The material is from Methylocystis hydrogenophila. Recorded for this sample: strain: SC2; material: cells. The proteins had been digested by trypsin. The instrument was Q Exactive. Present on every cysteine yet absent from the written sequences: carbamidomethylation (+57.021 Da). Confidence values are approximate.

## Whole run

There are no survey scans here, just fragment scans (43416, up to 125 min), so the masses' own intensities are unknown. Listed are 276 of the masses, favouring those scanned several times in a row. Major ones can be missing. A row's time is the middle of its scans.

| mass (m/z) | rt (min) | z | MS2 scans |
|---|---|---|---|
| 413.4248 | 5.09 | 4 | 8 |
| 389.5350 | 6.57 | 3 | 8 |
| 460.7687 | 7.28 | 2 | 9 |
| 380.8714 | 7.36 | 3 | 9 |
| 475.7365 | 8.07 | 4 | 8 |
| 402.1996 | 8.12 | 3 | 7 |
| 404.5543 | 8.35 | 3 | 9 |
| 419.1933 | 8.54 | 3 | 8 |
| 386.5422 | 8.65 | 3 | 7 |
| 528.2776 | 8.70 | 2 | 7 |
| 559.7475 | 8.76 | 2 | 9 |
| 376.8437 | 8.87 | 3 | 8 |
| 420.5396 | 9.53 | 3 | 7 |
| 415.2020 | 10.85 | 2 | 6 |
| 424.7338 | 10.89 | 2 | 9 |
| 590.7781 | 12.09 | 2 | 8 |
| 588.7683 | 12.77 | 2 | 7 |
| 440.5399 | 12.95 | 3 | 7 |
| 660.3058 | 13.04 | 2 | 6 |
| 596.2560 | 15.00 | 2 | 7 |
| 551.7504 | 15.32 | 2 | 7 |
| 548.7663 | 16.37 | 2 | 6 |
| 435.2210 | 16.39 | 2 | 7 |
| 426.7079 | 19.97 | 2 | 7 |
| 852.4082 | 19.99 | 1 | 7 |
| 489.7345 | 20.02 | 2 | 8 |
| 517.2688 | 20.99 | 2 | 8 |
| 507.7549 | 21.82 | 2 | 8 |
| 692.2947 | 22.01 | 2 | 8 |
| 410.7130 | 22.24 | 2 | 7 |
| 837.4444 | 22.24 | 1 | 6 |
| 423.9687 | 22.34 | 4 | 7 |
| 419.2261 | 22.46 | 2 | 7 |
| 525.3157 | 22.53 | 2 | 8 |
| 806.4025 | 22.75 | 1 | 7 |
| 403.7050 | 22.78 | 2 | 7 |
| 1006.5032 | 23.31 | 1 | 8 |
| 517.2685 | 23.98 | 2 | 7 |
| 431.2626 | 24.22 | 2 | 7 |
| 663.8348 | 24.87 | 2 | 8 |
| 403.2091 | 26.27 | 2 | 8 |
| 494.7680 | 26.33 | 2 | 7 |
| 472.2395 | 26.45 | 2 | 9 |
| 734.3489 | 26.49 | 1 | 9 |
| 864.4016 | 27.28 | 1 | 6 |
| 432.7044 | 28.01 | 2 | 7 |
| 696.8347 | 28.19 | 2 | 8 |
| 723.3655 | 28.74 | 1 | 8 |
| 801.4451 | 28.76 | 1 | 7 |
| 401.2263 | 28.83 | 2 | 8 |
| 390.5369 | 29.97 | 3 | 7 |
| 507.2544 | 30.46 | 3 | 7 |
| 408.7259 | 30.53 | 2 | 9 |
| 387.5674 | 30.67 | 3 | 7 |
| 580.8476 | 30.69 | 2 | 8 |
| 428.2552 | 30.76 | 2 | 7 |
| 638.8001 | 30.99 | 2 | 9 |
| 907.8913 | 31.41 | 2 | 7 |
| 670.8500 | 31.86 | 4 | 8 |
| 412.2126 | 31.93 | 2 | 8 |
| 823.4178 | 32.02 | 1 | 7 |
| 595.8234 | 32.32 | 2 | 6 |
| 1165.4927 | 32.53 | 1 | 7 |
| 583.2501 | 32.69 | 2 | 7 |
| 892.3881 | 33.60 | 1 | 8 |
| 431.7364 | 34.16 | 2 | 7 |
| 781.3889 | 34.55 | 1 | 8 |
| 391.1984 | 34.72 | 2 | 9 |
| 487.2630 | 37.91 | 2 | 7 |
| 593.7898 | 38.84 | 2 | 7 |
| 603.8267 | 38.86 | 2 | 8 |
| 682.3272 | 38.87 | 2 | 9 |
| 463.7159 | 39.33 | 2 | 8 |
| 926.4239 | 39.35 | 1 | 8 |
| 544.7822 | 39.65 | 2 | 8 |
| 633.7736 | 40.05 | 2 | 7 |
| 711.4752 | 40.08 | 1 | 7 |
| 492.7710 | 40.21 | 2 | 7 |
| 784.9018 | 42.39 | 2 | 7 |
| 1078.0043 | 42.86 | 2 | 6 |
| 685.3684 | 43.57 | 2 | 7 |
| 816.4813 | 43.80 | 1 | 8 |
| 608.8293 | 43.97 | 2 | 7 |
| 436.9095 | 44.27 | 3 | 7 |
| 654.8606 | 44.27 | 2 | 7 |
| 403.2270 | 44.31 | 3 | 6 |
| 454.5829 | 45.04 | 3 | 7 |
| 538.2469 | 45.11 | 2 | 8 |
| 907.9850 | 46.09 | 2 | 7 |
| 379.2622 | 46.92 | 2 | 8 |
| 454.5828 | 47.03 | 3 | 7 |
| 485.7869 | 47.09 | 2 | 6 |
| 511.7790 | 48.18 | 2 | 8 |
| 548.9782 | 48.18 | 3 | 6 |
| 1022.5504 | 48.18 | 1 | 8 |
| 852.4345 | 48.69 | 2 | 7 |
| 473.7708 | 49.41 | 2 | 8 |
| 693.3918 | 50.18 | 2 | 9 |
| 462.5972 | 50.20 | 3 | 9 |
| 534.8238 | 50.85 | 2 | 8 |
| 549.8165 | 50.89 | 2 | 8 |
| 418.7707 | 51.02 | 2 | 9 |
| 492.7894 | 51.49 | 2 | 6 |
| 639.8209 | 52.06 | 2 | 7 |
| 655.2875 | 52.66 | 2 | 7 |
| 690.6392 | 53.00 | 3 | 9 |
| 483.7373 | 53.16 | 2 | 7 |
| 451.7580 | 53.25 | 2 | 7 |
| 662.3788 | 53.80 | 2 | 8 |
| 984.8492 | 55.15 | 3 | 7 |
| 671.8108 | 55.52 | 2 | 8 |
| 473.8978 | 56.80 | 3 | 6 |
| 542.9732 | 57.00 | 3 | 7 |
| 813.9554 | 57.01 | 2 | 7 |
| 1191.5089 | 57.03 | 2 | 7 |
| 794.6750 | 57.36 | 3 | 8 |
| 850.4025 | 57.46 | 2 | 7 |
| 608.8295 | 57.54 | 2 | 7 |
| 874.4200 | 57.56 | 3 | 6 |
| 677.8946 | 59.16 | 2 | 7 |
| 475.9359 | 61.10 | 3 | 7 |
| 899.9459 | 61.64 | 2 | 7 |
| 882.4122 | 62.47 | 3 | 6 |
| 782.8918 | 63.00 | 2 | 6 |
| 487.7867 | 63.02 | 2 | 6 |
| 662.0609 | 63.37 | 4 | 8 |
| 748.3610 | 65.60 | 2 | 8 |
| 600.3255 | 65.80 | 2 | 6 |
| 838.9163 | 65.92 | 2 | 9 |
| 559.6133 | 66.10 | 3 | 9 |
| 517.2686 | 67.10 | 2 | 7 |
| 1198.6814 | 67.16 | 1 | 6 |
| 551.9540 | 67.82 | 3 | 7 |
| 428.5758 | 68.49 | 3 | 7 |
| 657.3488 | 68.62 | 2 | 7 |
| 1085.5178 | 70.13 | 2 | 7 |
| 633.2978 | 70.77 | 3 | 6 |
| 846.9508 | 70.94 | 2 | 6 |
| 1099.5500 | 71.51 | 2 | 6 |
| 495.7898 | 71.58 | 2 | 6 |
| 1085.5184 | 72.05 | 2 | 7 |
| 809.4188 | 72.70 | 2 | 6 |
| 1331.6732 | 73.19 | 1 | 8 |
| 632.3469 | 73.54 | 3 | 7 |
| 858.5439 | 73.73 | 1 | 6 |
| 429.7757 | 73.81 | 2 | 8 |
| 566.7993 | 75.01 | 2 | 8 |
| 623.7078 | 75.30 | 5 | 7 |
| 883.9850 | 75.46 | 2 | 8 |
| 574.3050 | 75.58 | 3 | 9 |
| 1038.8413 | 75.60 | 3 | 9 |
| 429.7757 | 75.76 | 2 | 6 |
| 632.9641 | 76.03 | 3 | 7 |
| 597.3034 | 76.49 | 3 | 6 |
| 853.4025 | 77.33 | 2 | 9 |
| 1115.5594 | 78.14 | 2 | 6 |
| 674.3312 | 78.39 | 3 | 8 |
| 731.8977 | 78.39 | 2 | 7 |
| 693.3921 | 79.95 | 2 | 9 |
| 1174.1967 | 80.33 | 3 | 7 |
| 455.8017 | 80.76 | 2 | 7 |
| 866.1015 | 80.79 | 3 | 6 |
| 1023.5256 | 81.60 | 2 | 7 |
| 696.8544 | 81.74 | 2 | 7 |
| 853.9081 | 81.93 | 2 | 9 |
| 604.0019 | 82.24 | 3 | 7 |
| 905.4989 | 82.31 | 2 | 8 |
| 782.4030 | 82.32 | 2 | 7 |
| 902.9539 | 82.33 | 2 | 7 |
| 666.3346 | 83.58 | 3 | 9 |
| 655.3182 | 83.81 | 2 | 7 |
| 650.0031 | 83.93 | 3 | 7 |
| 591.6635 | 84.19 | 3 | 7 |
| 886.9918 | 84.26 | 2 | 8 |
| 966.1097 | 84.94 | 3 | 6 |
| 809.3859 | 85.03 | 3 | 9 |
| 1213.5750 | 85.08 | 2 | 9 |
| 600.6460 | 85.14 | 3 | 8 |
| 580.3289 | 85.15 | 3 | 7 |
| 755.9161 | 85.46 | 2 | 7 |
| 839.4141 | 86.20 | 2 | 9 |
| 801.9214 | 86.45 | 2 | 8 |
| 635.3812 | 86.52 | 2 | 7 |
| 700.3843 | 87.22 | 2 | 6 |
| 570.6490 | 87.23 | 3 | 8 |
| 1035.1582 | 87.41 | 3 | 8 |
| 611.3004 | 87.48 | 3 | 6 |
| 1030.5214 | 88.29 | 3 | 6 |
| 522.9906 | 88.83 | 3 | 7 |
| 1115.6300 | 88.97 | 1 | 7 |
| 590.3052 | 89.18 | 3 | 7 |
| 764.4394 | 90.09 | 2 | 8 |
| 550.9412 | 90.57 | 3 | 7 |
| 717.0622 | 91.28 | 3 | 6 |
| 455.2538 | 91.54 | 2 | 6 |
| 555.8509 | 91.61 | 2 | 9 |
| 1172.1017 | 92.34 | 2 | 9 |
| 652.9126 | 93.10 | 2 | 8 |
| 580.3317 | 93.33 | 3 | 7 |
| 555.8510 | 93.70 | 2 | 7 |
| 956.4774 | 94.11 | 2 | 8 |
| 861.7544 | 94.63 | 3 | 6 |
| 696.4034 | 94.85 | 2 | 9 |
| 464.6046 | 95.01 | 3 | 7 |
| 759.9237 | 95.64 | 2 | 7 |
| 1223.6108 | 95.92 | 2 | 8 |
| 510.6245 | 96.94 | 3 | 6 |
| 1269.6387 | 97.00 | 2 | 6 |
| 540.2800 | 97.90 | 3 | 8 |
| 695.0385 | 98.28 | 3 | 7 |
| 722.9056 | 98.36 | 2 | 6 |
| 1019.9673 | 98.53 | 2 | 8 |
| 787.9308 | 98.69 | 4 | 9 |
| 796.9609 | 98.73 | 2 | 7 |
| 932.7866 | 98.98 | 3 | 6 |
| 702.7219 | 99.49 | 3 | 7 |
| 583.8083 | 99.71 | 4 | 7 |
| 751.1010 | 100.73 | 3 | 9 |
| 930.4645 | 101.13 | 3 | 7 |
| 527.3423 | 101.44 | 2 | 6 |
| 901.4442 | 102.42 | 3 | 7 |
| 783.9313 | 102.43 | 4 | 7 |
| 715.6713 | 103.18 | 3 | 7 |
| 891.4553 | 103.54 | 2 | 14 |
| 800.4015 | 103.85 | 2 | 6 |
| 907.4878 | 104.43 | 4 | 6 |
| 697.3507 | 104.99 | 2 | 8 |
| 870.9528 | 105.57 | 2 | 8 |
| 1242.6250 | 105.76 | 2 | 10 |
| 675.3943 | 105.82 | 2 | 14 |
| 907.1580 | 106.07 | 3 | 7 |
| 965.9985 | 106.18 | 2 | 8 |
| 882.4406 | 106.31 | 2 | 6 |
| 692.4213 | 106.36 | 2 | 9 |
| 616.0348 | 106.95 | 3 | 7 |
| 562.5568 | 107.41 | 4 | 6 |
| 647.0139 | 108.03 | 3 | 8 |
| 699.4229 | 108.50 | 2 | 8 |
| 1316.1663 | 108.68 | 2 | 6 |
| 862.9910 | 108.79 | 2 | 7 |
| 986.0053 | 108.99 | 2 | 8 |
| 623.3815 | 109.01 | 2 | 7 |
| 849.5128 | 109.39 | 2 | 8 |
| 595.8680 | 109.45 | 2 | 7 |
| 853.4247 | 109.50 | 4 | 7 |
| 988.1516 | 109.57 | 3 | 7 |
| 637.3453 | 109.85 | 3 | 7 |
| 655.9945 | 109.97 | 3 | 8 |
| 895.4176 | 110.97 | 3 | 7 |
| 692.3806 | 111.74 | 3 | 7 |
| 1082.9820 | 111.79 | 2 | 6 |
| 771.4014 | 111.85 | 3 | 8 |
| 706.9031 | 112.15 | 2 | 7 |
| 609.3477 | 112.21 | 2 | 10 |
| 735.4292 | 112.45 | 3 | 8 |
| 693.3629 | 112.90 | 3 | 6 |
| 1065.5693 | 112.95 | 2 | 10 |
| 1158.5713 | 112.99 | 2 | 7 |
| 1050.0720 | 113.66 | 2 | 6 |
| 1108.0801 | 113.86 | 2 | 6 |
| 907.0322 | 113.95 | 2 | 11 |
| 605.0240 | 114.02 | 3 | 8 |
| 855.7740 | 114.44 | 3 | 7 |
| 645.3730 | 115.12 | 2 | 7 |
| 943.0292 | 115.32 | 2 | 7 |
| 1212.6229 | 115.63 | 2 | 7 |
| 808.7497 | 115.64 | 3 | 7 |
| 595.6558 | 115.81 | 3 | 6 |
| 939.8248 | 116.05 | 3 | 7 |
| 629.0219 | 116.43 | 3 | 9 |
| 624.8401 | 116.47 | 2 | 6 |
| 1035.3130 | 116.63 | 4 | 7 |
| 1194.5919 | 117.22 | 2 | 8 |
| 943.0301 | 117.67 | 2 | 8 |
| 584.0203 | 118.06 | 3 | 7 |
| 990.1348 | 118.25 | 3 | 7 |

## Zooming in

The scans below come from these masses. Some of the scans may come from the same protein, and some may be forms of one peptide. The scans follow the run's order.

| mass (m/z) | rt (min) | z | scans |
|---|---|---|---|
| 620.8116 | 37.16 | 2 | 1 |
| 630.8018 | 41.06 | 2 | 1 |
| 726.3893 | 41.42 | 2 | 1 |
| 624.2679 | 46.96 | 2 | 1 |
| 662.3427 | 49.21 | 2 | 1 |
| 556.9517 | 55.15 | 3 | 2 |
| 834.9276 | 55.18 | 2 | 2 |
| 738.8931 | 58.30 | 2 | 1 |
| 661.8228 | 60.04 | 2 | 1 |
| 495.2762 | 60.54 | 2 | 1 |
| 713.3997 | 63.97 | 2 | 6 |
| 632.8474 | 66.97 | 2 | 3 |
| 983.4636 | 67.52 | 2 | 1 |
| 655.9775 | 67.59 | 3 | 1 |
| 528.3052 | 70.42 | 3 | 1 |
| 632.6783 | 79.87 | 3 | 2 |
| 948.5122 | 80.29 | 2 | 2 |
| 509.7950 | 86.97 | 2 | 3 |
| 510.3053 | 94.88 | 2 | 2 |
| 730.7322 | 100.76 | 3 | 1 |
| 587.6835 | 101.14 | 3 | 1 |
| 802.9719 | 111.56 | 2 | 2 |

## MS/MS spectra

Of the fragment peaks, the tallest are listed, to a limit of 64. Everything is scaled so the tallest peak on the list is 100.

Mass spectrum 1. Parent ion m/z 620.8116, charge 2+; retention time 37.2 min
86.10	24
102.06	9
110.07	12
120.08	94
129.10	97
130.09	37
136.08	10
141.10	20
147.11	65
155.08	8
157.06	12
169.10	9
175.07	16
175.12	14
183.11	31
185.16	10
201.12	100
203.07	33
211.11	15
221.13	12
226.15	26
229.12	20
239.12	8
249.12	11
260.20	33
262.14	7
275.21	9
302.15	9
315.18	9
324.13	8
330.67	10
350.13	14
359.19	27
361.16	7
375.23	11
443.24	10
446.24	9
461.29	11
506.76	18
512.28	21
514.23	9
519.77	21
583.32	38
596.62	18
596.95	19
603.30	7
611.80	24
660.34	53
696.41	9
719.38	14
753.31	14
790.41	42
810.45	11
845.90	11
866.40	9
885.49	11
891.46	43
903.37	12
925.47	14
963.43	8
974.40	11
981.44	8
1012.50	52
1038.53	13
Rank 1: EVSDNIAHDLK [very strong, 99%]
Protein: histidine kinase (F7D13_03815, A0ABX6EGY3, Methylocystis rosea)
Annotated peaks: 147.11: y1, 260.20: y2, 375.23: y3, 512.28: y4, 583.32: y5, 810.45: y7, 925.47: y8, 1012.50: y9, 506.76: y9^2, 229.12: b2, 866.40: b8, 981.44: b9, 129.10: y1-H2O, 130.09: y1-NH3, 211.11: b2-H2O, 102.06: a1, 201.12: a2, 611.80: precursor-H2O^2, 324.13: AHD internal, 86.10: Imm-L/I, 110.07: Imm-H

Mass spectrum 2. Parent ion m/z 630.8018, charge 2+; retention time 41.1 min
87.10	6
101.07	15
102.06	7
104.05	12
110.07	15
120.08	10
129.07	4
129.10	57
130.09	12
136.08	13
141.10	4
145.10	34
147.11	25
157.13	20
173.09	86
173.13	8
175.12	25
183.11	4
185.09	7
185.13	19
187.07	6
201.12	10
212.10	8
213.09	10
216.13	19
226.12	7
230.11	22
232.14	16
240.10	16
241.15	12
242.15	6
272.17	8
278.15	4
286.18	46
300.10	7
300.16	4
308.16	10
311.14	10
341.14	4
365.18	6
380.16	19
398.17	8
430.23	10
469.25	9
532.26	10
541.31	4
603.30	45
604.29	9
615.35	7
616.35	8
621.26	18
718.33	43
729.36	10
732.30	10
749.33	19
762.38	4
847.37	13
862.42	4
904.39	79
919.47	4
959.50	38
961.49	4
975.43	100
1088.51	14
Rank 1: TAIAGEDANWGR [very strong, 99%]
Protein: Arginine biosynthesis bifunctional protein ArgJ (argJ, A0ABX6EEW3, Methylocystis rosea)
Annotated peaks: 175.12: y1, 232.14: y2, 532.26: y4, 603.30: y5, 718.33: y6, 847.37: y7, 904.39: y8, 975.43: y9, 1088.51: y10, 173.09: b2, 286.18: b3, 145.10: a2, 101.07: AG-CO internal, 129.07: AG internal, 157.13: AI-CO internal, 185.13: AI internal, 187.07: GE internal, 242.15: IAG internal, 102.06: Imm-E

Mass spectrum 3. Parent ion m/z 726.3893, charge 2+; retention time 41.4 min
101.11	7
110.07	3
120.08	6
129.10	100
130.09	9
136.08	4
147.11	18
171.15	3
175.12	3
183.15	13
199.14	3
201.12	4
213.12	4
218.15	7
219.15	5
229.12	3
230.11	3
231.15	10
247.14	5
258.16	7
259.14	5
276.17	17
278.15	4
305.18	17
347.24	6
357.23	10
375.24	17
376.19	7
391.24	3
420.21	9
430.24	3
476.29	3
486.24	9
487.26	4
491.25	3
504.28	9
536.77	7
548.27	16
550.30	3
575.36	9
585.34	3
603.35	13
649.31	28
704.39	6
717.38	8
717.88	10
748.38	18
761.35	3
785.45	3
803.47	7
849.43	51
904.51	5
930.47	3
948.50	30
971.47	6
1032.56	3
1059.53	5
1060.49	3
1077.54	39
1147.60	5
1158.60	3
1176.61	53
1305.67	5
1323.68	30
Rank 1: KFVEVTVTGADSAK [very strong, 99%]
Protein: Arginine biosynthesis bifunctional protein ArgJ (argJ, A0ABX6EEW3, Methylocystis rosea)
Annotated peaks: 147.11: y1, 218.15: y2, 305.18: y3, 420.21: y4, 491.25: y5, 548.27: y6, 649.31: y7, 748.38: y8, 849.43: y9, 948.50: y10, 1077.54: y11, 1176.61: y12, 1323.68: y13, 276.17: b2, 375.24: b3, 504.28: b4, 603.35: b5, 704.39: b6, 803.47: b7, 904.51: b8, 1032.56: b10, 1147.60: b11, 1305.67: b13, 129.10: y1-H2O, 130.09: y1-NH3, 201.12: y2-NH3, 1059.53: y11-H2O, 1158.60: y12-H2O, 258.16: b2-H2O, 259.14: b2-NH3, 357.23: b3-H2O, 487.26: b4-NH3, 585.34: b5-H2O, 785.45: b7-H2O, 101.11: a1, 347.24: a3, 476.29: a4, 575.36: a5, 717.38: precursor-H2O^2, 717.88: precursor-NH3^2, 219.15: FV-CO internal, 229.12: VE internal, 230.11: TGA internal, 247.14: FV internal, 376.19: FVE internal, 120.08: Imm-F

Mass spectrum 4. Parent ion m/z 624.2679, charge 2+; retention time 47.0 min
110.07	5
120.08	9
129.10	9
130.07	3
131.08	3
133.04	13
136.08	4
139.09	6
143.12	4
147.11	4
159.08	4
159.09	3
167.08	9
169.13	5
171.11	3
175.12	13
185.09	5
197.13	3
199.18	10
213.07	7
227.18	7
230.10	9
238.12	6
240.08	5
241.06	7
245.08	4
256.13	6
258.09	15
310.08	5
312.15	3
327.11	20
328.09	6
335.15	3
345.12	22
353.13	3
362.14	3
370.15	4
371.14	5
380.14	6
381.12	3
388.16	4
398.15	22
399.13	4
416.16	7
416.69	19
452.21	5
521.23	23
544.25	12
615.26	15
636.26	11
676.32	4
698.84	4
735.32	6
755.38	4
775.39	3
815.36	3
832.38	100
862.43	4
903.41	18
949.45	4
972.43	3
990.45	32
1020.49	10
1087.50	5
Rank 1: CPSAPVDWCR [very strong, 99%]
Protein: Arginine biosynthesis bifunctional protein ArgJ (argJ, A0ABX6EEW3, Methylocystis rosea)
Annotated peaks: 175.12: y1, 335.15: y2, 521.23: y3, 636.26: y4, 735.32: y5, 832.38: y6, 416.69: y6^2, 903.41: y7, 452.21: y7^2, 990.45: y8, 1087.50: y9, 544.25: y9^2, 258.09: b2, 345.12: b3, 416.16: b4, 815.36: y6-NH3, 972.43: y8-H2O, 240.08: b2-H2O, 327.11: b3-H2O, 398.15: b4-H2O, 133.04: a1, 230.10: a2, 388.16: a4, 615.26: precursor-H2O^2, 131.08: SA-CO internal, 159.08: SA internal, 167.08: PS-H2O internal, 169.13: PV-CO internal, 185.09: PS internal, 197.13: PV internal, 238.12: PSA-H2O internal, 256.13: PSA internal, 312.15: PVD internal, 159.09: Imm-W

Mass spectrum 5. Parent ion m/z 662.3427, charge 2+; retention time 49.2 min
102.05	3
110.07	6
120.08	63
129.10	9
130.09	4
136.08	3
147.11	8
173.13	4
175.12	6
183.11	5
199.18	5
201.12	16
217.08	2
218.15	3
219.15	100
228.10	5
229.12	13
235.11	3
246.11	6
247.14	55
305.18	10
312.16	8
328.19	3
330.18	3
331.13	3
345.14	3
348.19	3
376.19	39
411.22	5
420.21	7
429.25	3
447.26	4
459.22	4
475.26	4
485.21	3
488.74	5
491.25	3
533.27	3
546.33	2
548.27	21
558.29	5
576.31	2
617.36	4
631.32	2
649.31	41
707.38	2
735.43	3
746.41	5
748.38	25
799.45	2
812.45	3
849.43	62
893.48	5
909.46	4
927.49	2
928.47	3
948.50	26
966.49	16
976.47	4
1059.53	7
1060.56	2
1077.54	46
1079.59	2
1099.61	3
Relative to scan 3, the neutral mass is about 128.09 Da lighter. The peaks in common include that scan's y4, y5, y6, y7, y8, y9, y10 and y11. Moved by the same mass: scan 3's b3 to 247.14 (b2 here), b4 to 376.19 (b3 here).
Rank 1: FVEVTVTGADSAK [very strong, 99%]
Protein: Arginine biosynthesis bifunctional protein ArgJ (argJ, A0ABX6EEW3, Methylocystis rosea)
Annotated peaks: 147.11: y1, 218.15: y2, 305.18: y3, 420.21: y4, 491.25: y5, 548.27: y6, 649.31: y7, 748.38: y8, 849.43: y9, 948.50: y10, 1077.54: y11, 247.14: b2, 376.19: b3, 129.10: y1-H2O, 130.09: y1-NH3, 201.12: y2-NH3, 1059.53: y11-H2O, 558.29: b5-H2O, 219.15: a2, 348.19: a3, 229.12: VE internal, 328.19: VEV internal, 331.13: GADS internal, 345.14: TGAD internal, 102.05: Imm-E, 120.08: Imm-F

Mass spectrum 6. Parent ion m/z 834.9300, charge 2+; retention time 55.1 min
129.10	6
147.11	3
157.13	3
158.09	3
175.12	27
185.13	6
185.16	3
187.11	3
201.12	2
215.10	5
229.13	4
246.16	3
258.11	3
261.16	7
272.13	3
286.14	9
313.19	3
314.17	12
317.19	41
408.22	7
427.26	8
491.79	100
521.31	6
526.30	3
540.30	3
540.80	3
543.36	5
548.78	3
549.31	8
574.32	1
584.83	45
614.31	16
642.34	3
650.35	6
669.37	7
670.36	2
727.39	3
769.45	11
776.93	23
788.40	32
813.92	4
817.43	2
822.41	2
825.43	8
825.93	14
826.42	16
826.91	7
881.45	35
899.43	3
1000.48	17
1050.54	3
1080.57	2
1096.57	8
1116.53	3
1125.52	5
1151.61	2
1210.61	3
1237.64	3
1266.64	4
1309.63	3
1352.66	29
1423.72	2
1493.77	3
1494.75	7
Rank 1: LAQEARPDGWLDAAR [strong, 90%]
Protein: Arginine biosynthesis bifunctional protein ArgJ (argJ, A0ABX6EEW3, Methylocystis rosea)
Annotated peaks: 175.12: y1, 246.16: y2, 317.19: y3, 788.40: y7, 1000.48: y9, 614.31: y11^2, 185.13: b2, 313.19: b3, 669.37: b6, 881.45: b8, 1237.64: b11, 1352.66: b12, 1494.75: b14, 158.09: y1-NH3, 229.13: y2-NH3, 157.13: a2, 825.93: precursor-H2O^2, 826.42: precursor-NH3^2, 258.11: QE internal

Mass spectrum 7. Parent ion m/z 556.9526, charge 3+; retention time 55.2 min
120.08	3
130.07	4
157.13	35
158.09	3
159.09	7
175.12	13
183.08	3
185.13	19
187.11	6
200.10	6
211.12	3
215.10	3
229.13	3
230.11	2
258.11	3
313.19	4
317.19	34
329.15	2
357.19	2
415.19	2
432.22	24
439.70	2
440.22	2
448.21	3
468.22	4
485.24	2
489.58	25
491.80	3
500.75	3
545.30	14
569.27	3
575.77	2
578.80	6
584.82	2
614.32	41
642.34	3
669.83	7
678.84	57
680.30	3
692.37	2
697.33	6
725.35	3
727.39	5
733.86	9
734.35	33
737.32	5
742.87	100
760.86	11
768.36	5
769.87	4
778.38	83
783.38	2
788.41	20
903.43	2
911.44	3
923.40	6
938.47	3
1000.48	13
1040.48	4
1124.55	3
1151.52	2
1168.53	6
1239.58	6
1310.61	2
The same neutral mass as scan 6, at another charge and at about the same time. Recurring here: that scan's b2, b3, y1, y3, y7, y9 and y11^2.
Rank 1: LAQEARPDGWLDAAR [very strong, 99%]
Protein: Arginine biosynthesis bifunctional protein ArgJ (argJ, A0ABX6EEW3, Methylocystis rosea)
Annotated peaks: 175.12: y1, 317.19: y3, 432.22: y4, 545.30: y5, 788.41: y7, 903.43: y8, 1000.48: y9, 500.75: y9^2, 578.80: y10^2, 614.32: y11^2, 678.84: y12^2, 742.87: y13^2, 778.38: y14^2, 185.13: b2, 313.19: b3, 938.47: b9, 1124.55: b10, 158.09: y1-NH3, 229.13: y2-NH3, 415.19: y4-NH3, 357.19: y6-H2O^2, 669.83: y12-H2O^2, 733.86: y13-H2O^2, 734.35: y13-NH3^2, 769.87: y14-NH3^2, 157.13: a2, 200.10: AQ internal, 230.11: QE-CO internal, 258.11: QE internal, 329.15: AQE internal, 440.22: ARPD internal, 485.24: QEAR internal, 569.27: PDGWL internal, 159.09: Imm-W

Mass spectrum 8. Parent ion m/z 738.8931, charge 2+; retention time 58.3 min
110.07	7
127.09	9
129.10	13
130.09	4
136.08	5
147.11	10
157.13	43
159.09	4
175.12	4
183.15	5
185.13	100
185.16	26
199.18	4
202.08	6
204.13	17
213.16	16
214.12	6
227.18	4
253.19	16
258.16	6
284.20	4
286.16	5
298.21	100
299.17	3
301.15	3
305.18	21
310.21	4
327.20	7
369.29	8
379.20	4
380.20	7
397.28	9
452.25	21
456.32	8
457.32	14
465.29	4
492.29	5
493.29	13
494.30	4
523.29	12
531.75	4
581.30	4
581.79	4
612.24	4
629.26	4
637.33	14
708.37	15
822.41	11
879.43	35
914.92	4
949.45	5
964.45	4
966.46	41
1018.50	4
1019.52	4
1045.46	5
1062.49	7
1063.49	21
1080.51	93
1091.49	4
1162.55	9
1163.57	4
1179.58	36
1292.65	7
Rank 1: ALLVNSGNANAFTGK [very strong, 99%]
Protein: Arginine biosynthesis bifunctional protein ArgJ (argJ, A0ABX6EEW3, Methylocystis rosea)
Annotated peaks: 147.11: y1, 204.13: y2, 305.18: y3, 452.25: y4, 523.29: y5, 637.33: y6, 708.37: y7, 822.41: y8, 879.43: y9, 966.46: y10, 1080.51: y11, 1179.58: y12, 1292.65: y13, 185.13: b2, 298.21: b3, 397.28: b4, 129.10: y1-H2O, 130.09: y1-NH3, 949.45: y10-NH3, 1062.49: y11-H2O, 1063.49: y11-NH3, 531.75: y11-H2O^2, 1162.55: y12-NH3, 494.30: b5-NH3, 157.13: a2, 369.29: a4, 185.16: LV-CO internal, 199.18: LL-CO internal, 202.08: NS internal, 213.16: LV internal, 214.12: VN internal, 227.18: LL internal, 301.15: VNS internal, 327.20: LVN internal

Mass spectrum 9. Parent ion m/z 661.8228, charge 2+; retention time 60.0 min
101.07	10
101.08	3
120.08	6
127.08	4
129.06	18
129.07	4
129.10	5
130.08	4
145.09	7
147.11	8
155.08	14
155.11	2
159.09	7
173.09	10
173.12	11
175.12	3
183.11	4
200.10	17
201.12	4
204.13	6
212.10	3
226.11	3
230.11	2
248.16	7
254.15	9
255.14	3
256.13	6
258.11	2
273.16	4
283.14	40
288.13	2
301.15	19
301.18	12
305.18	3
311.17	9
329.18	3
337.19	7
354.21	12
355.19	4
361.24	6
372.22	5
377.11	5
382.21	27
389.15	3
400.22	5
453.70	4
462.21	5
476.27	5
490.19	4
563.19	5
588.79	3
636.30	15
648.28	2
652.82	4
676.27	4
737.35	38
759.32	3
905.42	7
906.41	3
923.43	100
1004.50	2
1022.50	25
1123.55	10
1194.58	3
Rank 1: GAATVWTCDLTK [very strong, 99%]
Protein: Arginine biosynthesis bifunctional protein ArgJ (argJ, A0ABX6EEW3, Methylocystis rosea)
Annotated peaks: 361.24: y3, 476.27: y4, 636.30: y5, 737.35: y6, 923.43: y7, 462.21: y7^2, 1022.50: y8, 1123.55: y9, 1194.58: y10, 400.22: b5, 905.42: y7-H2O, 906.41: y7-NH3, 453.70: y7-NH3^2, 588.79: y10-H2O^2, 283.14: b4-H2O, 382.21: b5-H2O, 372.22: a5, 652.82: precursor-H2O^2, 288.13: WT internal, 377.11: TCD internal, 389.15: CDL internal, 490.19: TCDL internal, 563.19: WTCD internal

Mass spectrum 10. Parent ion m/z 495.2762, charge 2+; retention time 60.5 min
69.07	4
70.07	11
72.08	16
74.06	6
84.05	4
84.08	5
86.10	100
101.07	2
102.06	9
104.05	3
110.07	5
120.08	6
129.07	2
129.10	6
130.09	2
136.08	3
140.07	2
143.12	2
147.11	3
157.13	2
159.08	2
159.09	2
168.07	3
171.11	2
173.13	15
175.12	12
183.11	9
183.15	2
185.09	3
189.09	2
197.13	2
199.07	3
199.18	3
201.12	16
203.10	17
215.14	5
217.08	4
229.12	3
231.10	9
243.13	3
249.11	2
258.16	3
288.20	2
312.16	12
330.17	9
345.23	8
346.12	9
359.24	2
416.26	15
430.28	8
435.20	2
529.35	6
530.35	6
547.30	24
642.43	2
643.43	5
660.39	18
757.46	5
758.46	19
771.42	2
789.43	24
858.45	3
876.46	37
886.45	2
Rank 1: ISELMAGLR [very strong, 99%]
Protein: histidine kinase (F7D13_03815, A0ABX6EGY3, Methylocystis rosea)
Annotated peaks: 175.12: y1, 288.20: y2, 345.23: y3, 416.26: y4, 547.30: y5, 660.39: y6, 789.43: y7, 876.46: y8, 201.12: b2, 330.17: b3, 771.42: y7-H2O, 858.45: y8-H2O, 183.11: b2-H2O, 312.16: b3-H2O, 173.13: a2, 101.07: AG-CO internal, 129.07: AG internal, 143.12: GL-CO internal, 171.11: GL internal, 189.09: SE-CO internal, 199.07: SE-H2O internal, 215.14: EL-CO internal, 217.08: SE internal, 243.13: EL internal, 84.05: Imm-E-H2O, 86.10: Imm-L/I, 102.06: Imm-E, 104.05: Imm-M

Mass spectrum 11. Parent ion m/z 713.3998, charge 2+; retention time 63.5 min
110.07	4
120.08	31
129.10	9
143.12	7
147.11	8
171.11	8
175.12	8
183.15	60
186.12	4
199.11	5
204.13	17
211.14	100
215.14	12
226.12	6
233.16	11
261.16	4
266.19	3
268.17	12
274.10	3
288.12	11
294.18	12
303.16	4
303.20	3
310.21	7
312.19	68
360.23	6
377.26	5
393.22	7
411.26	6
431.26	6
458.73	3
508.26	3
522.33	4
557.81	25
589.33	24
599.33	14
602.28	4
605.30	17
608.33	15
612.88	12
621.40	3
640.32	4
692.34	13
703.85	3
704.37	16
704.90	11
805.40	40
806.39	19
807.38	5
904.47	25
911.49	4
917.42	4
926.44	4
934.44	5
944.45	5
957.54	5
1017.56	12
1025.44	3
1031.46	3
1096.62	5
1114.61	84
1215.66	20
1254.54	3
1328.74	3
Rank 1: unassigned

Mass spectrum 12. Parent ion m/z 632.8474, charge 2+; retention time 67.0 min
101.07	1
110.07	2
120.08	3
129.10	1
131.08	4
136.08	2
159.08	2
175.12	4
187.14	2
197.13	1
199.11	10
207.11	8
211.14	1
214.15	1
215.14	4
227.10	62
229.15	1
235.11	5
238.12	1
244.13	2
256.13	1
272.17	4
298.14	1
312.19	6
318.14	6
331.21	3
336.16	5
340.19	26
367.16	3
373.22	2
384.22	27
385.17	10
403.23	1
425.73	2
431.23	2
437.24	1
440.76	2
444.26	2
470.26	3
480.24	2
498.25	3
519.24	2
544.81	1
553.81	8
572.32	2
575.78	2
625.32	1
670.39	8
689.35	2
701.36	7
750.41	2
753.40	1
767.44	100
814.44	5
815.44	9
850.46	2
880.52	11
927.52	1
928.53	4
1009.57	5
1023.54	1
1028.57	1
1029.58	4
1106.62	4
Rank 1: SAPEIPPLEGVR [very strong, 99%]
Protein: Arginine biosynthesis bifunctional protein ArgJ (argJ, A0ABX6EEW3, Methylocystis rosea)
Annotated peaks: 175.12: y1, 331.21: y3, 670.39: y6, 767.44: y7, 384.22: y7^2, 880.52: y8, 440.76: y8^2, 1009.57: y9, 1106.62: y10, 553.81: y10^2, 159.08: b2, 256.13: b3, 385.17: b4, 498.25: b5, 750.41: y7-NH3, 544.81: y10-H2O^2, 238.12: b3-H2O, 367.16: b4-H2O, 480.24: b5-H2O, 131.08: a2, 470.26: a5, 199.11: PE-CO internal, 211.14: IP internal, 227.10: PE internal, 298.14: APE internal, 340.19: PEI internal, 437.24: PEIP internal

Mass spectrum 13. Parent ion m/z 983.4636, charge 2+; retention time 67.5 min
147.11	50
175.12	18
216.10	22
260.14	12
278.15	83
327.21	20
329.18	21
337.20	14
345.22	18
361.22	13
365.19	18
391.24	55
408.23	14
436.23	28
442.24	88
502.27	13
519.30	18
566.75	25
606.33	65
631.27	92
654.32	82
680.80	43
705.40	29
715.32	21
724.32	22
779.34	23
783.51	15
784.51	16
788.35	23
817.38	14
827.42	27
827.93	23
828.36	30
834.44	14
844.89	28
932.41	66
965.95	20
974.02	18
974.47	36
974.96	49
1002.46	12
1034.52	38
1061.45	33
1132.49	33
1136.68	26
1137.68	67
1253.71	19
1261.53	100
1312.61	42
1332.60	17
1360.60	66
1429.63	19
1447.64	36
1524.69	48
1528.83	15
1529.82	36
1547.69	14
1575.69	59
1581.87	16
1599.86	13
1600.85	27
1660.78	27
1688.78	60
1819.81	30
Rank 1: GLRDPDYDEAEVSQIMK [very strong, 99%]
Protein: Arginine biosynthesis bifunctional protein ArgJ (argJ, A0ABX6EEW3, Methylocystis rosea)
Annotated peaks: 147.11: y1, 278.15: y2, 391.24: y3, 519.30: y4, 606.33: y5, 705.40: y6, 834.44: y7, 1034.52: y9, 1312.61: y11, 1524.69: y13, 327.21: b3, 442.24: b4, 654.32: b6, 817.38: b7, 932.41: b8, 1061.45: b9, 1132.49: b10, 566.75: b10^2, 1261.53: b11, 631.27: b11^2, 1360.60: b12, 680.80: b12^2, 1447.64: b13, 724.32: b13^2, 1575.69: b14, 788.35: b14^2, 1688.78: b15, 844.89: b15^2, 1819.81: b16, 260.14: y2-H2O, 502.27: y4-NH3, 1429.63: b13-H2O, 715.32: b13-H2O^2, 779.34: b14-H2O^2, 1332.60: a12, 1547.69: a14, 1660.78: a15, 974.96: precursor-NH3^2, 216.10: SQ internal, 329.18: SQI internal

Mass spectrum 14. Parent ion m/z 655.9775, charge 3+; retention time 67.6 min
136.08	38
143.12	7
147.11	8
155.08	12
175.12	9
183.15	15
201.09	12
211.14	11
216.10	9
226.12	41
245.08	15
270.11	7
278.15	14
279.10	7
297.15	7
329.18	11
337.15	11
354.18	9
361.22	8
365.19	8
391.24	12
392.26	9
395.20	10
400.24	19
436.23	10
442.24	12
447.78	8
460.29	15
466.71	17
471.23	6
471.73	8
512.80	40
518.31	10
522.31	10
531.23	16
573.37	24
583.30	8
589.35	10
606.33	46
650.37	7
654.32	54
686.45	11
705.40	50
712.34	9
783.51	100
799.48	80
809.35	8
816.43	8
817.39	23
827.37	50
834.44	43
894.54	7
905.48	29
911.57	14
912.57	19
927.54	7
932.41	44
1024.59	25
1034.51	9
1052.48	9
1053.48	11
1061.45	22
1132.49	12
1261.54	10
Same neutral mass as scan 13, in a different charge state and at about the same time. The peaks in common include scan 13's b11, y1, y2, y3, y5, y6, y7 and y9.
Rank 1: GLRDPDYDEAEVSQIMK [very strong, 99%]
Protein: Arginine biosynthesis bifunctional protein ArgJ (argJ, A0ABX6EEW3, Methylocystis rosea)
Annotated peaks: 147.11: y1, 278.15: y2, 391.24: y3, 606.33: y5, 705.40: y6, 834.44: y7, 905.48: y8, 1034.51: y9, 442.24: b4, 654.32: b6, 817.39: b7, 932.41: b8, 466.71: b8^2, 1061.45: b9, 531.23: b9^2, 1132.49: b10, 1261.54: b11, 816.43: y7-H2O, 143.12: a2, 329.18: SQI internal, 136.08: Imm-Y
Probably co-isolated: VAGHAFEDPQQPLLVSVR, charge 3, m/z 655.02; its peaks: 175.12: y1, 361.22: y3, 365.19: b4, 460.29: y4, 573.37: y5, 583.30: b6, 686.45: y6, 712.34: b7, 783.51: y7, 827.37: b8, 911.57: y8, 1052.48: b10

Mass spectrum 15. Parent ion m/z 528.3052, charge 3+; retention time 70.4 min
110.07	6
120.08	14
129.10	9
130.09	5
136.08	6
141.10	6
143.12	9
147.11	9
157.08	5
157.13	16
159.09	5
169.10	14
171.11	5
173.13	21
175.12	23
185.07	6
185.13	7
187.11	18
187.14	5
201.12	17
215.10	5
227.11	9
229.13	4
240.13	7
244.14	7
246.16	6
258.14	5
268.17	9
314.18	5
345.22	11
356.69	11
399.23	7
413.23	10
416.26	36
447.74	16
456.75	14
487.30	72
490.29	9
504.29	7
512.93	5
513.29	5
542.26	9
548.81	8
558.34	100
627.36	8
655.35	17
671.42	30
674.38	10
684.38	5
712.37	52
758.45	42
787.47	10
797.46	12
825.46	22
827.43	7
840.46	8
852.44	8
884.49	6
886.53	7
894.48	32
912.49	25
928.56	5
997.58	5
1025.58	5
Rank 1: SRPGSGLGLSLAAAVAR [very strong, 99%]
Protein: histidine kinase (F7D13_03815, A0ABX6EGY3, Methylocystis rosea)
Annotated peaks: 175.12: y1, 246.16: y2, 345.22: y3, 416.26: y4, 487.30: y5, 558.34: y6, 671.42: y7, 758.45: y8, 928.56: y10, 244.14: b2, 542.26: b6, 655.35: b7, 712.37: b8, 356.69: b8^2, 825.46: b9, 413.23: b9^2, 912.49: b10, 456.75: b10^2, 1025.58: b11, 513.29: b11^2, 548.81: b12^2, 229.13: y2-NH3, 399.23: y4-NH3, 227.11: b2-NH3, 894.48: b10-H2O, 447.74: b10-H2O^2, 504.29: b11-H2O^2, 627.36: a7, 684.38: a8, 797.46: a9, 884.49: a10, 997.58: a11, 143.12: GL-CO internal, 157.13: LA-CO internal, 171.11: GL internal, 173.13: LS-CO internal, 185.13: LA internal, 201.12: LS internal, 240.13: SGL-H2O internal, 258.14: SGL internal

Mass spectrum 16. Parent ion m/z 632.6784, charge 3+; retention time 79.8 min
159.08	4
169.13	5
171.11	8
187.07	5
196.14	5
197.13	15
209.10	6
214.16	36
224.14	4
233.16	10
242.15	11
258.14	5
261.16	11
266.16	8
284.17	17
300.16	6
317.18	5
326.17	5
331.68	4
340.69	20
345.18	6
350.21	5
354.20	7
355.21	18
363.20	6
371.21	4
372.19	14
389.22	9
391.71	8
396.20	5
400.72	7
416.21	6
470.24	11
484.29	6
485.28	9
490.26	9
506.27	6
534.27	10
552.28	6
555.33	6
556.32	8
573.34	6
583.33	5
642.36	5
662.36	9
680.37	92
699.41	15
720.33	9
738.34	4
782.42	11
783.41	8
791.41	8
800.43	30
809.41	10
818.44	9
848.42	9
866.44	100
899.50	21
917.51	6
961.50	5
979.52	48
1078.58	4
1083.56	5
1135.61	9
Rank 1: QIFLASTGVIGEPLDAHK [very strong, 99%]
Protein: Arginine biosynthesis bifunctional protein ArgJ (argJ, A0ABX6EEW3, Methylocystis rosea)
Annotated peaks: 284.17: y2, 355.21: y3, 470.24: y4, 680.37: y6, 340.69: y6^2, 809.41: y7, 866.44: y8, 979.52: y9, 490.26: y9^2, 1078.58: y10, 1135.61: y11, 242.15: b2, 389.22: b3, 573.34: b5, 818.44: b8, 917.51: b9, 266.16: y2-H2O, 331.68: y6-H2O^2, 791.41: y7-H2O, 396.20: y7-H2O^2, 848.42: y8-H2O, 224.14: b2-H2O, 371.21: b3-H2O, 372.19: b3-NH3, 484.29: b4-H2O, 485.28: b4-NH3, 555.33: b5-H2O, 556.32: b5-NH3, 642.36: b6-H2O, 800.43: b8-H2O, 899.50: b9-H2O, 214.16: a2, 159.08: AS internal, 171.11: IG internal, 187.07: GE internal, 209.10: AH internal, 233.16: IF-CO internal, 258.14: TGV internal, 261.16: IF internal, 300.16: IGE internal, 326.17: PLD internal, 345.18: STGV internal, 534.27: PLDAH internal

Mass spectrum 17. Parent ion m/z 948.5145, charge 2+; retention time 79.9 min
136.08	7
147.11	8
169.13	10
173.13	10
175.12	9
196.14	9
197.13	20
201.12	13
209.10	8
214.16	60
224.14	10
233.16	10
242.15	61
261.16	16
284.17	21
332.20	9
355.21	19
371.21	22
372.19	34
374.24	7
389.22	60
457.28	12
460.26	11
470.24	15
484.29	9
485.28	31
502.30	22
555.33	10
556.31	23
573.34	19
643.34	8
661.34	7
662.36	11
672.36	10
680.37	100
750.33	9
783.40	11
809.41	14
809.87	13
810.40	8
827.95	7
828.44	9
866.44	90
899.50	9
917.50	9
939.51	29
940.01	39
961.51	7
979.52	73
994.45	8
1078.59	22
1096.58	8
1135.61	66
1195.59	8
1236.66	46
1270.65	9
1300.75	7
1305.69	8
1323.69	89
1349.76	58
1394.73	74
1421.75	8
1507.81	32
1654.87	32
Same neutral mass as scan 16, at another charge and at about the same time. Recurring here: that scan's y3, y4, y6, y7, y8, y9, y10 and y11.
Rank 1: QIFLASTGVIGEPLDAHK [very strong, 99%]
Protein: Arginine biosynthesis bifunctional protein ArgJ (argJ, A0ABX6EEW3, Methylocystis rosea)
Annotated peaks: 147.11: y1, 284.17: y2, 355.21: y3, 470.24: y4, 680.37: y6, 809.41: y7, 866.44: y8, 979.52: y9, 1078.59: y10, 1135.61: y11, 1236.66: y12, 1323.69: y13, 1394.73: y14, 1507.81: y15, 1654.87: y16, 242.15: b2, 389.22: b3, 502.30: b4, 573.34: b5, 961.51: y9-H2O, 1305.69: y13-H2O, 224.14: b2-H2O, 371.21: b3-H2O, 372.19: b3-NH3, 484.29: b4-H2O, 485.28: b4-NH3, 555.33: b5-H2O, 556.31: b5-NH3, 643.34: b6-NH3, 899.50: b9-H2O, 214.16: a2, 939.51: precursor-H2O^2, 209.10: AH internal, 233.16: IF-CO internal, 261.16: IF internal, 332.20: FLA internal, 374.24: IFL internal, 940.01: precursor-H2O^2 iso1

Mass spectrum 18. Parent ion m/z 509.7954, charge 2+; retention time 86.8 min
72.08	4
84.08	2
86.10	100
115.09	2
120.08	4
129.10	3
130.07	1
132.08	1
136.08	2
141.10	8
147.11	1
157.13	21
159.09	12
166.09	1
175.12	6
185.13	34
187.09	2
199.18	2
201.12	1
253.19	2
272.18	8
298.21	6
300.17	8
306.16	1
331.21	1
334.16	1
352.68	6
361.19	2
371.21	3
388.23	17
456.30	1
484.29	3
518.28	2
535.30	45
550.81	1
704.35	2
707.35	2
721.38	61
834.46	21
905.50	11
Rank 1: LAIWFGGVR [very strong, 99%]
Protein: Arginine biosynthesis bifunctional protein ArgJ (argJ, A0ABX6EEW3, Methylocystis rosea)
Annotated peaks: 175.12: y1, 331.21: y3, 388.23: y4, 535.30: y5, 721.38: y6, 361.19: y6^2, 834.46: y7, 905.50: y8, 185.13: b2, 298.21: b3, 484.29: b4, 371.21: y4-NH3, 518.28: y5-NH3, 704.35: y6-NH3, 352.68: y6-NH3^2, 157.13: a2, 456.30: a4, 272.18: IW-CO internal, 300.17: IW internal, 306.16: WF-CO internal, 334.16: WF internal, 72.08: Imm-V, 86.10: Imm-L/I, 120.08: Imm-F, 159.09: Imm-W

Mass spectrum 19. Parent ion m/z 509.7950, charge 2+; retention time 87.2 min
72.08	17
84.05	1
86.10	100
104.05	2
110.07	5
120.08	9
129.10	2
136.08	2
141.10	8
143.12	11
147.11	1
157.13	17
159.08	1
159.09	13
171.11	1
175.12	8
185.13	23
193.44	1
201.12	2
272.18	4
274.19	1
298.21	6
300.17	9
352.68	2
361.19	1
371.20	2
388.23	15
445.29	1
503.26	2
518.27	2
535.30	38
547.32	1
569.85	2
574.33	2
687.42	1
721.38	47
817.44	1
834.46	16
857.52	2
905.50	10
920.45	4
Same precursor as scan 18 and at about the same time. The peaks in common include that scan's b3, y1, y4, y5, y6, y6^2, y7 and y8.
Rank 1: LAIWFGGVR [very strong, 99%]
Protein: Arginine biosynthesis bifunctional protein ArgJ (argJ, A0ABX6EEW3, Methylocystis rosea)
Annotated peaks: 175.12: y1, 274.19: y2, 388.23: y4, 535.30: y5, 721.38: y6, 361.19: y6^2, 834.46: y7, 905.50: y8, 185.13: b2, 298.21: b3, 371.20: y4-NH3, 352.68: y6-NH3^2, 817.44: y7-NH3, 157.13: a2, 272.18: IW-CO internal, 300.17: IW internal, 72.08: Imm-V, 86.10: Imm-L/I, 120.08: Imm-F, 159.09: Imm-W

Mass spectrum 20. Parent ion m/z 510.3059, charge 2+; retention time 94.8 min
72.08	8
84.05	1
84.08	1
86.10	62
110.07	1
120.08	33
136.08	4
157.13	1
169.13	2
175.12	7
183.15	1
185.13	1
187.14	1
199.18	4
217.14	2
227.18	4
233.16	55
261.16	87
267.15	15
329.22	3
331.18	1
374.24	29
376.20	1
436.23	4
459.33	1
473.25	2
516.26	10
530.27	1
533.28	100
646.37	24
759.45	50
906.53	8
Rank 1: LFLLPGGFR [moderate, 75%]; alternatively LFLIPGGFR [very weak, 20%]
Protein: histidine kinase (F7D13_03815, A0ABX6EGY3, Methylocystis rosea)
Annotated peaks for the first candidate: 175.12: y1, 436.23: y4, 533.28: y5, 267.15: y5^2, 646.37: y6, 759.45: y7, 906.53: y8, 261.16: b2, 374.24: b3, 516.26: y5-NH3, 233.16: a2, 199.18: LL-CO internal, 227.18: LL internal, 86.10: Imm-L/I, 120.08: Imm-F

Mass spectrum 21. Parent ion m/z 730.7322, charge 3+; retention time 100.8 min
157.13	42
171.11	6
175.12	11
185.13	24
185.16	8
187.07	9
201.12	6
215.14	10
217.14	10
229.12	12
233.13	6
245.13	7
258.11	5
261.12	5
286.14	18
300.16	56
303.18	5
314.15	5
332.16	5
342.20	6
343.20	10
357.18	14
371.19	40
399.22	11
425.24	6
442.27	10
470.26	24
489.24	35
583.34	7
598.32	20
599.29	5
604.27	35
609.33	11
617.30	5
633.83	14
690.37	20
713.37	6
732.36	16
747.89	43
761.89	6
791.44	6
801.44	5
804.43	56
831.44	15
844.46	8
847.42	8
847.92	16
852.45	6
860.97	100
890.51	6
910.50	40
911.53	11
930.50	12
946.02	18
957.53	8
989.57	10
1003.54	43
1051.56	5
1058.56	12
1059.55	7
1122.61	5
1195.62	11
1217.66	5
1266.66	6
Rank 1: ALDAVLLDLAHQVVKDGEGAR [very strong, 99%]
Protein: Arginine biosynthesis bifunctional protein ArgJ (argJ, A0ABX6EEW3, Methylocystis rosea)
Annotated peaks: 175.12: y1, 303.18: y3, 489.24: y5, 604.27: y6, 732.36: y7, 831.44: y8, 930.50: y9, 1058.56: y10, 1195.62: y11, 598.32: y11^2, 1266.66: y12, 633.83: y12^2, 690.37: y13^2, 747.89: y14^2, 804.43: y15^2, 860.97: y16^2, 910.50: y17^2, 946.02: y18^2, 1003.54: y19^2, 185.13: b2, 300.16: b3, 371.19: b4, 470.26: b5, 583.34: b6, 852.45: y16-NH3^2, 1051.56: y20-NH3^2, 157.13: a2, 343.20: a4, 171.11: AV internal, 187.07: DA internal, 201.12: LD-CO internal, 229.12: LD internal, 258.11: EGA internal, 286.14: DAV internal, 342.20: LLD internal, 399.22: LDAV internal

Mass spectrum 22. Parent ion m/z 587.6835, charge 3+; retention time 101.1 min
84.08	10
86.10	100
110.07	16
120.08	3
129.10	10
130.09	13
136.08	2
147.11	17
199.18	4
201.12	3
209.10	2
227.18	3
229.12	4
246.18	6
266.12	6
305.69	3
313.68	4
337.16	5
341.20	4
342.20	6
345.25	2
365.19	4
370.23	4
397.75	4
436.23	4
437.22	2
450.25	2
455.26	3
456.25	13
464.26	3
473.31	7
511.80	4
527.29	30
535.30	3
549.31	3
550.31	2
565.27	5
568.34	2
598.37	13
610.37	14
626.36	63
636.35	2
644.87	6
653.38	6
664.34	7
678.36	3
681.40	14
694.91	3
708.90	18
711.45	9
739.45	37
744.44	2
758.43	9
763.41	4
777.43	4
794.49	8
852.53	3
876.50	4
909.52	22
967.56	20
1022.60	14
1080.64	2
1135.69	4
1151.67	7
Rank 1: RALDAVLLDLAHQVVK [very strong, 99%]
Protein: Arginine biosynthesis bifunctional protein ArgJ (argJ, A0ABX6EEW3, Methylocystis rosea)
Annotated peaks: 147.11: y1, 246.18: y2, 345.25: y3, 473.31: y4, 610.37: y5, 305.69: y5^2, 681.40: y6, 341.20: y6^2, 794.49: y7, 397.75: y7^2, 909.52: y8, 455.26: y8^2, 1022.60: y9, 511.80: y9^2, 1135.69: y10, 568.34: y10^2, 456.25: b4, 527.29: b5, 626.36: b6, 313.68: b6^2, 739.45: b7, 370.23: b7^2, 852.53: b8, 967.56: b9, 1080.64: b10, 1151.67: b11, 644.87: b12^2, 708.90: b13^2, 758.43: b14^2, 129.10: y1-H2O, 130.09: y1-NH3, 636.35: b12-NH3^2, 598.37: a6, 711.45: a7, 199.18: LL-CO internal, 201.12: LD-CO internal, 209.10: AH internal, 227.18: LL internal, 229.12: LD internal, 266.12: HQ internal, 337.16: AHQ internal, 342.20: LLD internal, 365.19: HQV internal, 436.23: AHQV internal, 450.25: LAHQ internal, 464.26: HQVV internal, 84.08: Imm-K-NH3, 86.10: Imm-L/I, 110.07: Imm-H

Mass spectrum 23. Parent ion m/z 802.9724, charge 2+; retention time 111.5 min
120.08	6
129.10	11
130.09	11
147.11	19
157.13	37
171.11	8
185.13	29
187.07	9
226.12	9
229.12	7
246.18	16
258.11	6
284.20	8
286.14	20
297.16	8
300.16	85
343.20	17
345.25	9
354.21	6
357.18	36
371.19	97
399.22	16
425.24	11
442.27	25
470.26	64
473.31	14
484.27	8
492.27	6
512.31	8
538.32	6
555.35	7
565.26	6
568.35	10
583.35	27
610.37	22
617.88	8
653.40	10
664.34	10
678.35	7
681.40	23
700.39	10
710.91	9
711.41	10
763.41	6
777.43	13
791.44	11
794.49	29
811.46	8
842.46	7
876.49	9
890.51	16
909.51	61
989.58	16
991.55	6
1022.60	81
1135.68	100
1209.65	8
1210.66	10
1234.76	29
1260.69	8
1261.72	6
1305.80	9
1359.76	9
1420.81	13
Against scan 22, this peptide measures about 156.10 Da lighter. Shared peaks include scan 22's y4, y5, y6, y7, y8, y9, y10 and y10^2. Moved by the same mass: scan 22's b4 to 300.16 (b3 here), b5 to 371.19 (b4 here), b6 to 470.26 (b5 here), b7 to 583.35 (b6 here), b9 to 811.46 (b8 here).
Rank 1: ALDAVLLDLAHQVVK [very strong, 99%]
Protein: Arginine biosynthesis bifunctional protein ArgJ (argJ, A0ABX6EEW3, Methylocystis rosea)
Annotated peaks: 147.11: y1, 246.18: y2, 345.25: y3, 473.31: y4, 610.37: y5, 681.40: y6, 794.49: y7, 909.51: y8, 1022.60: y9, 1135.68: y10, 568.35: y10^2, 1234.76: y11, 617.88: y11^2, 1305.80: y12, 653.40: y12^2, 1420.81: y13, 710.91: y13^2, 185.13: b2, 300.16: b3, 371.19: b4, 470.26: b5, 583.35: b6, 811.46: b8, 1260.69: b12, 1359.76: b13, 129.10: y1-H2O, 130.09: y1-NH3, 157.13: a2, 343.20: a4, 442.27: a5, 555.35: a6, 171.11: AV internal, 187.07: DA internal, 229.12: LD internal, 284.20: AVL internal, 286.14: DAV internal, 399.22: LDAV internal, 711.41: y13^2 iso1

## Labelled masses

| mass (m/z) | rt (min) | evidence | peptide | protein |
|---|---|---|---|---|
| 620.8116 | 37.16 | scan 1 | EVSDNIAHDLK | histidine kinase (A0ABX6EGY3) |
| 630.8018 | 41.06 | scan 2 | TAIAGEDANWGR | argJ |
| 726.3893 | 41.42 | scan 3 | KFVEVTVTGADSAK | argJ |
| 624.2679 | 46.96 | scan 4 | CPSAPVDWCR | argJ |
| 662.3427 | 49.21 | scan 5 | FVEVTVTGADSAK | argJ |
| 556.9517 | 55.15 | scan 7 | LAQEARPDGWLDAAR | argJ |
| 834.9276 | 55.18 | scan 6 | LAQEARPDGWLDAAR | argJ |
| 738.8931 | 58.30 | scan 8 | ALLVNSGNANAFTGK | argJ |
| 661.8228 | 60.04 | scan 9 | GAATVWTCDLTK | argJ |
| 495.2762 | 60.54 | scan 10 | ISELMAGLR | histidine kinase (A0ABX6EGY3) |
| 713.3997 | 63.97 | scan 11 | unlabelled | - |
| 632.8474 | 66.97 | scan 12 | SAPEIPPLEGVR | argJ |
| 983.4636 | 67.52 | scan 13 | GLRDPDYDEAEVSQIMK | argJ |
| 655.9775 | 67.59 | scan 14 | GLRDPDYDEAEVSQIMK | argJ |
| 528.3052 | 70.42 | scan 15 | SRPGSGLGLSLAAAVAR | histidine kinase (A0ABX6EGY3) |
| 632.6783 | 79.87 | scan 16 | QIFLASTGVIGEPLDAHK | argJ |
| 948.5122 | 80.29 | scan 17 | QIFLASTGVIGEPLDAHK | argJ |
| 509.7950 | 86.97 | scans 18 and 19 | LAIWFGGVR | argJ |
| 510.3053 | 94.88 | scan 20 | LFLLPGGFR (I or L uncertain) | histidine kinase (A0ABX6EGY3) |
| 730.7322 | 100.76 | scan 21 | ALDAVLLDLAHQVVKDGEGAR | argJ |
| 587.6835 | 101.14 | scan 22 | RALDAVLLDLAHQVVK | argJ |
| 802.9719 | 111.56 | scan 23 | ALDAVLLDLAHQVVK | argJ |

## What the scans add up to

- Scans 1, 10, 15 and 20: 4 peptides of histidine kinase (F7D13_03815, A0ABX6EGY3, Methylocystis rosea). These scans cover residues 133-141, 230-249 and 417-433 of its 470 residues.
- Scans 2, 3, 4, 5, 6, 7, 8, 9, 12, 13, 14, 16, 17, 18, 19, 21, 22 and 23: 14 peptides of Arginine biosynthesis bifunctional protein ArgJ (argJ, A0ABX6EEW3, Methylocystis rosea). These scans cover residues 14-25, 61-70, 80-94, 117-134, 142-156, 269-304, 321-332, 349-357, 362-378 and 393-404 of its 415 residues.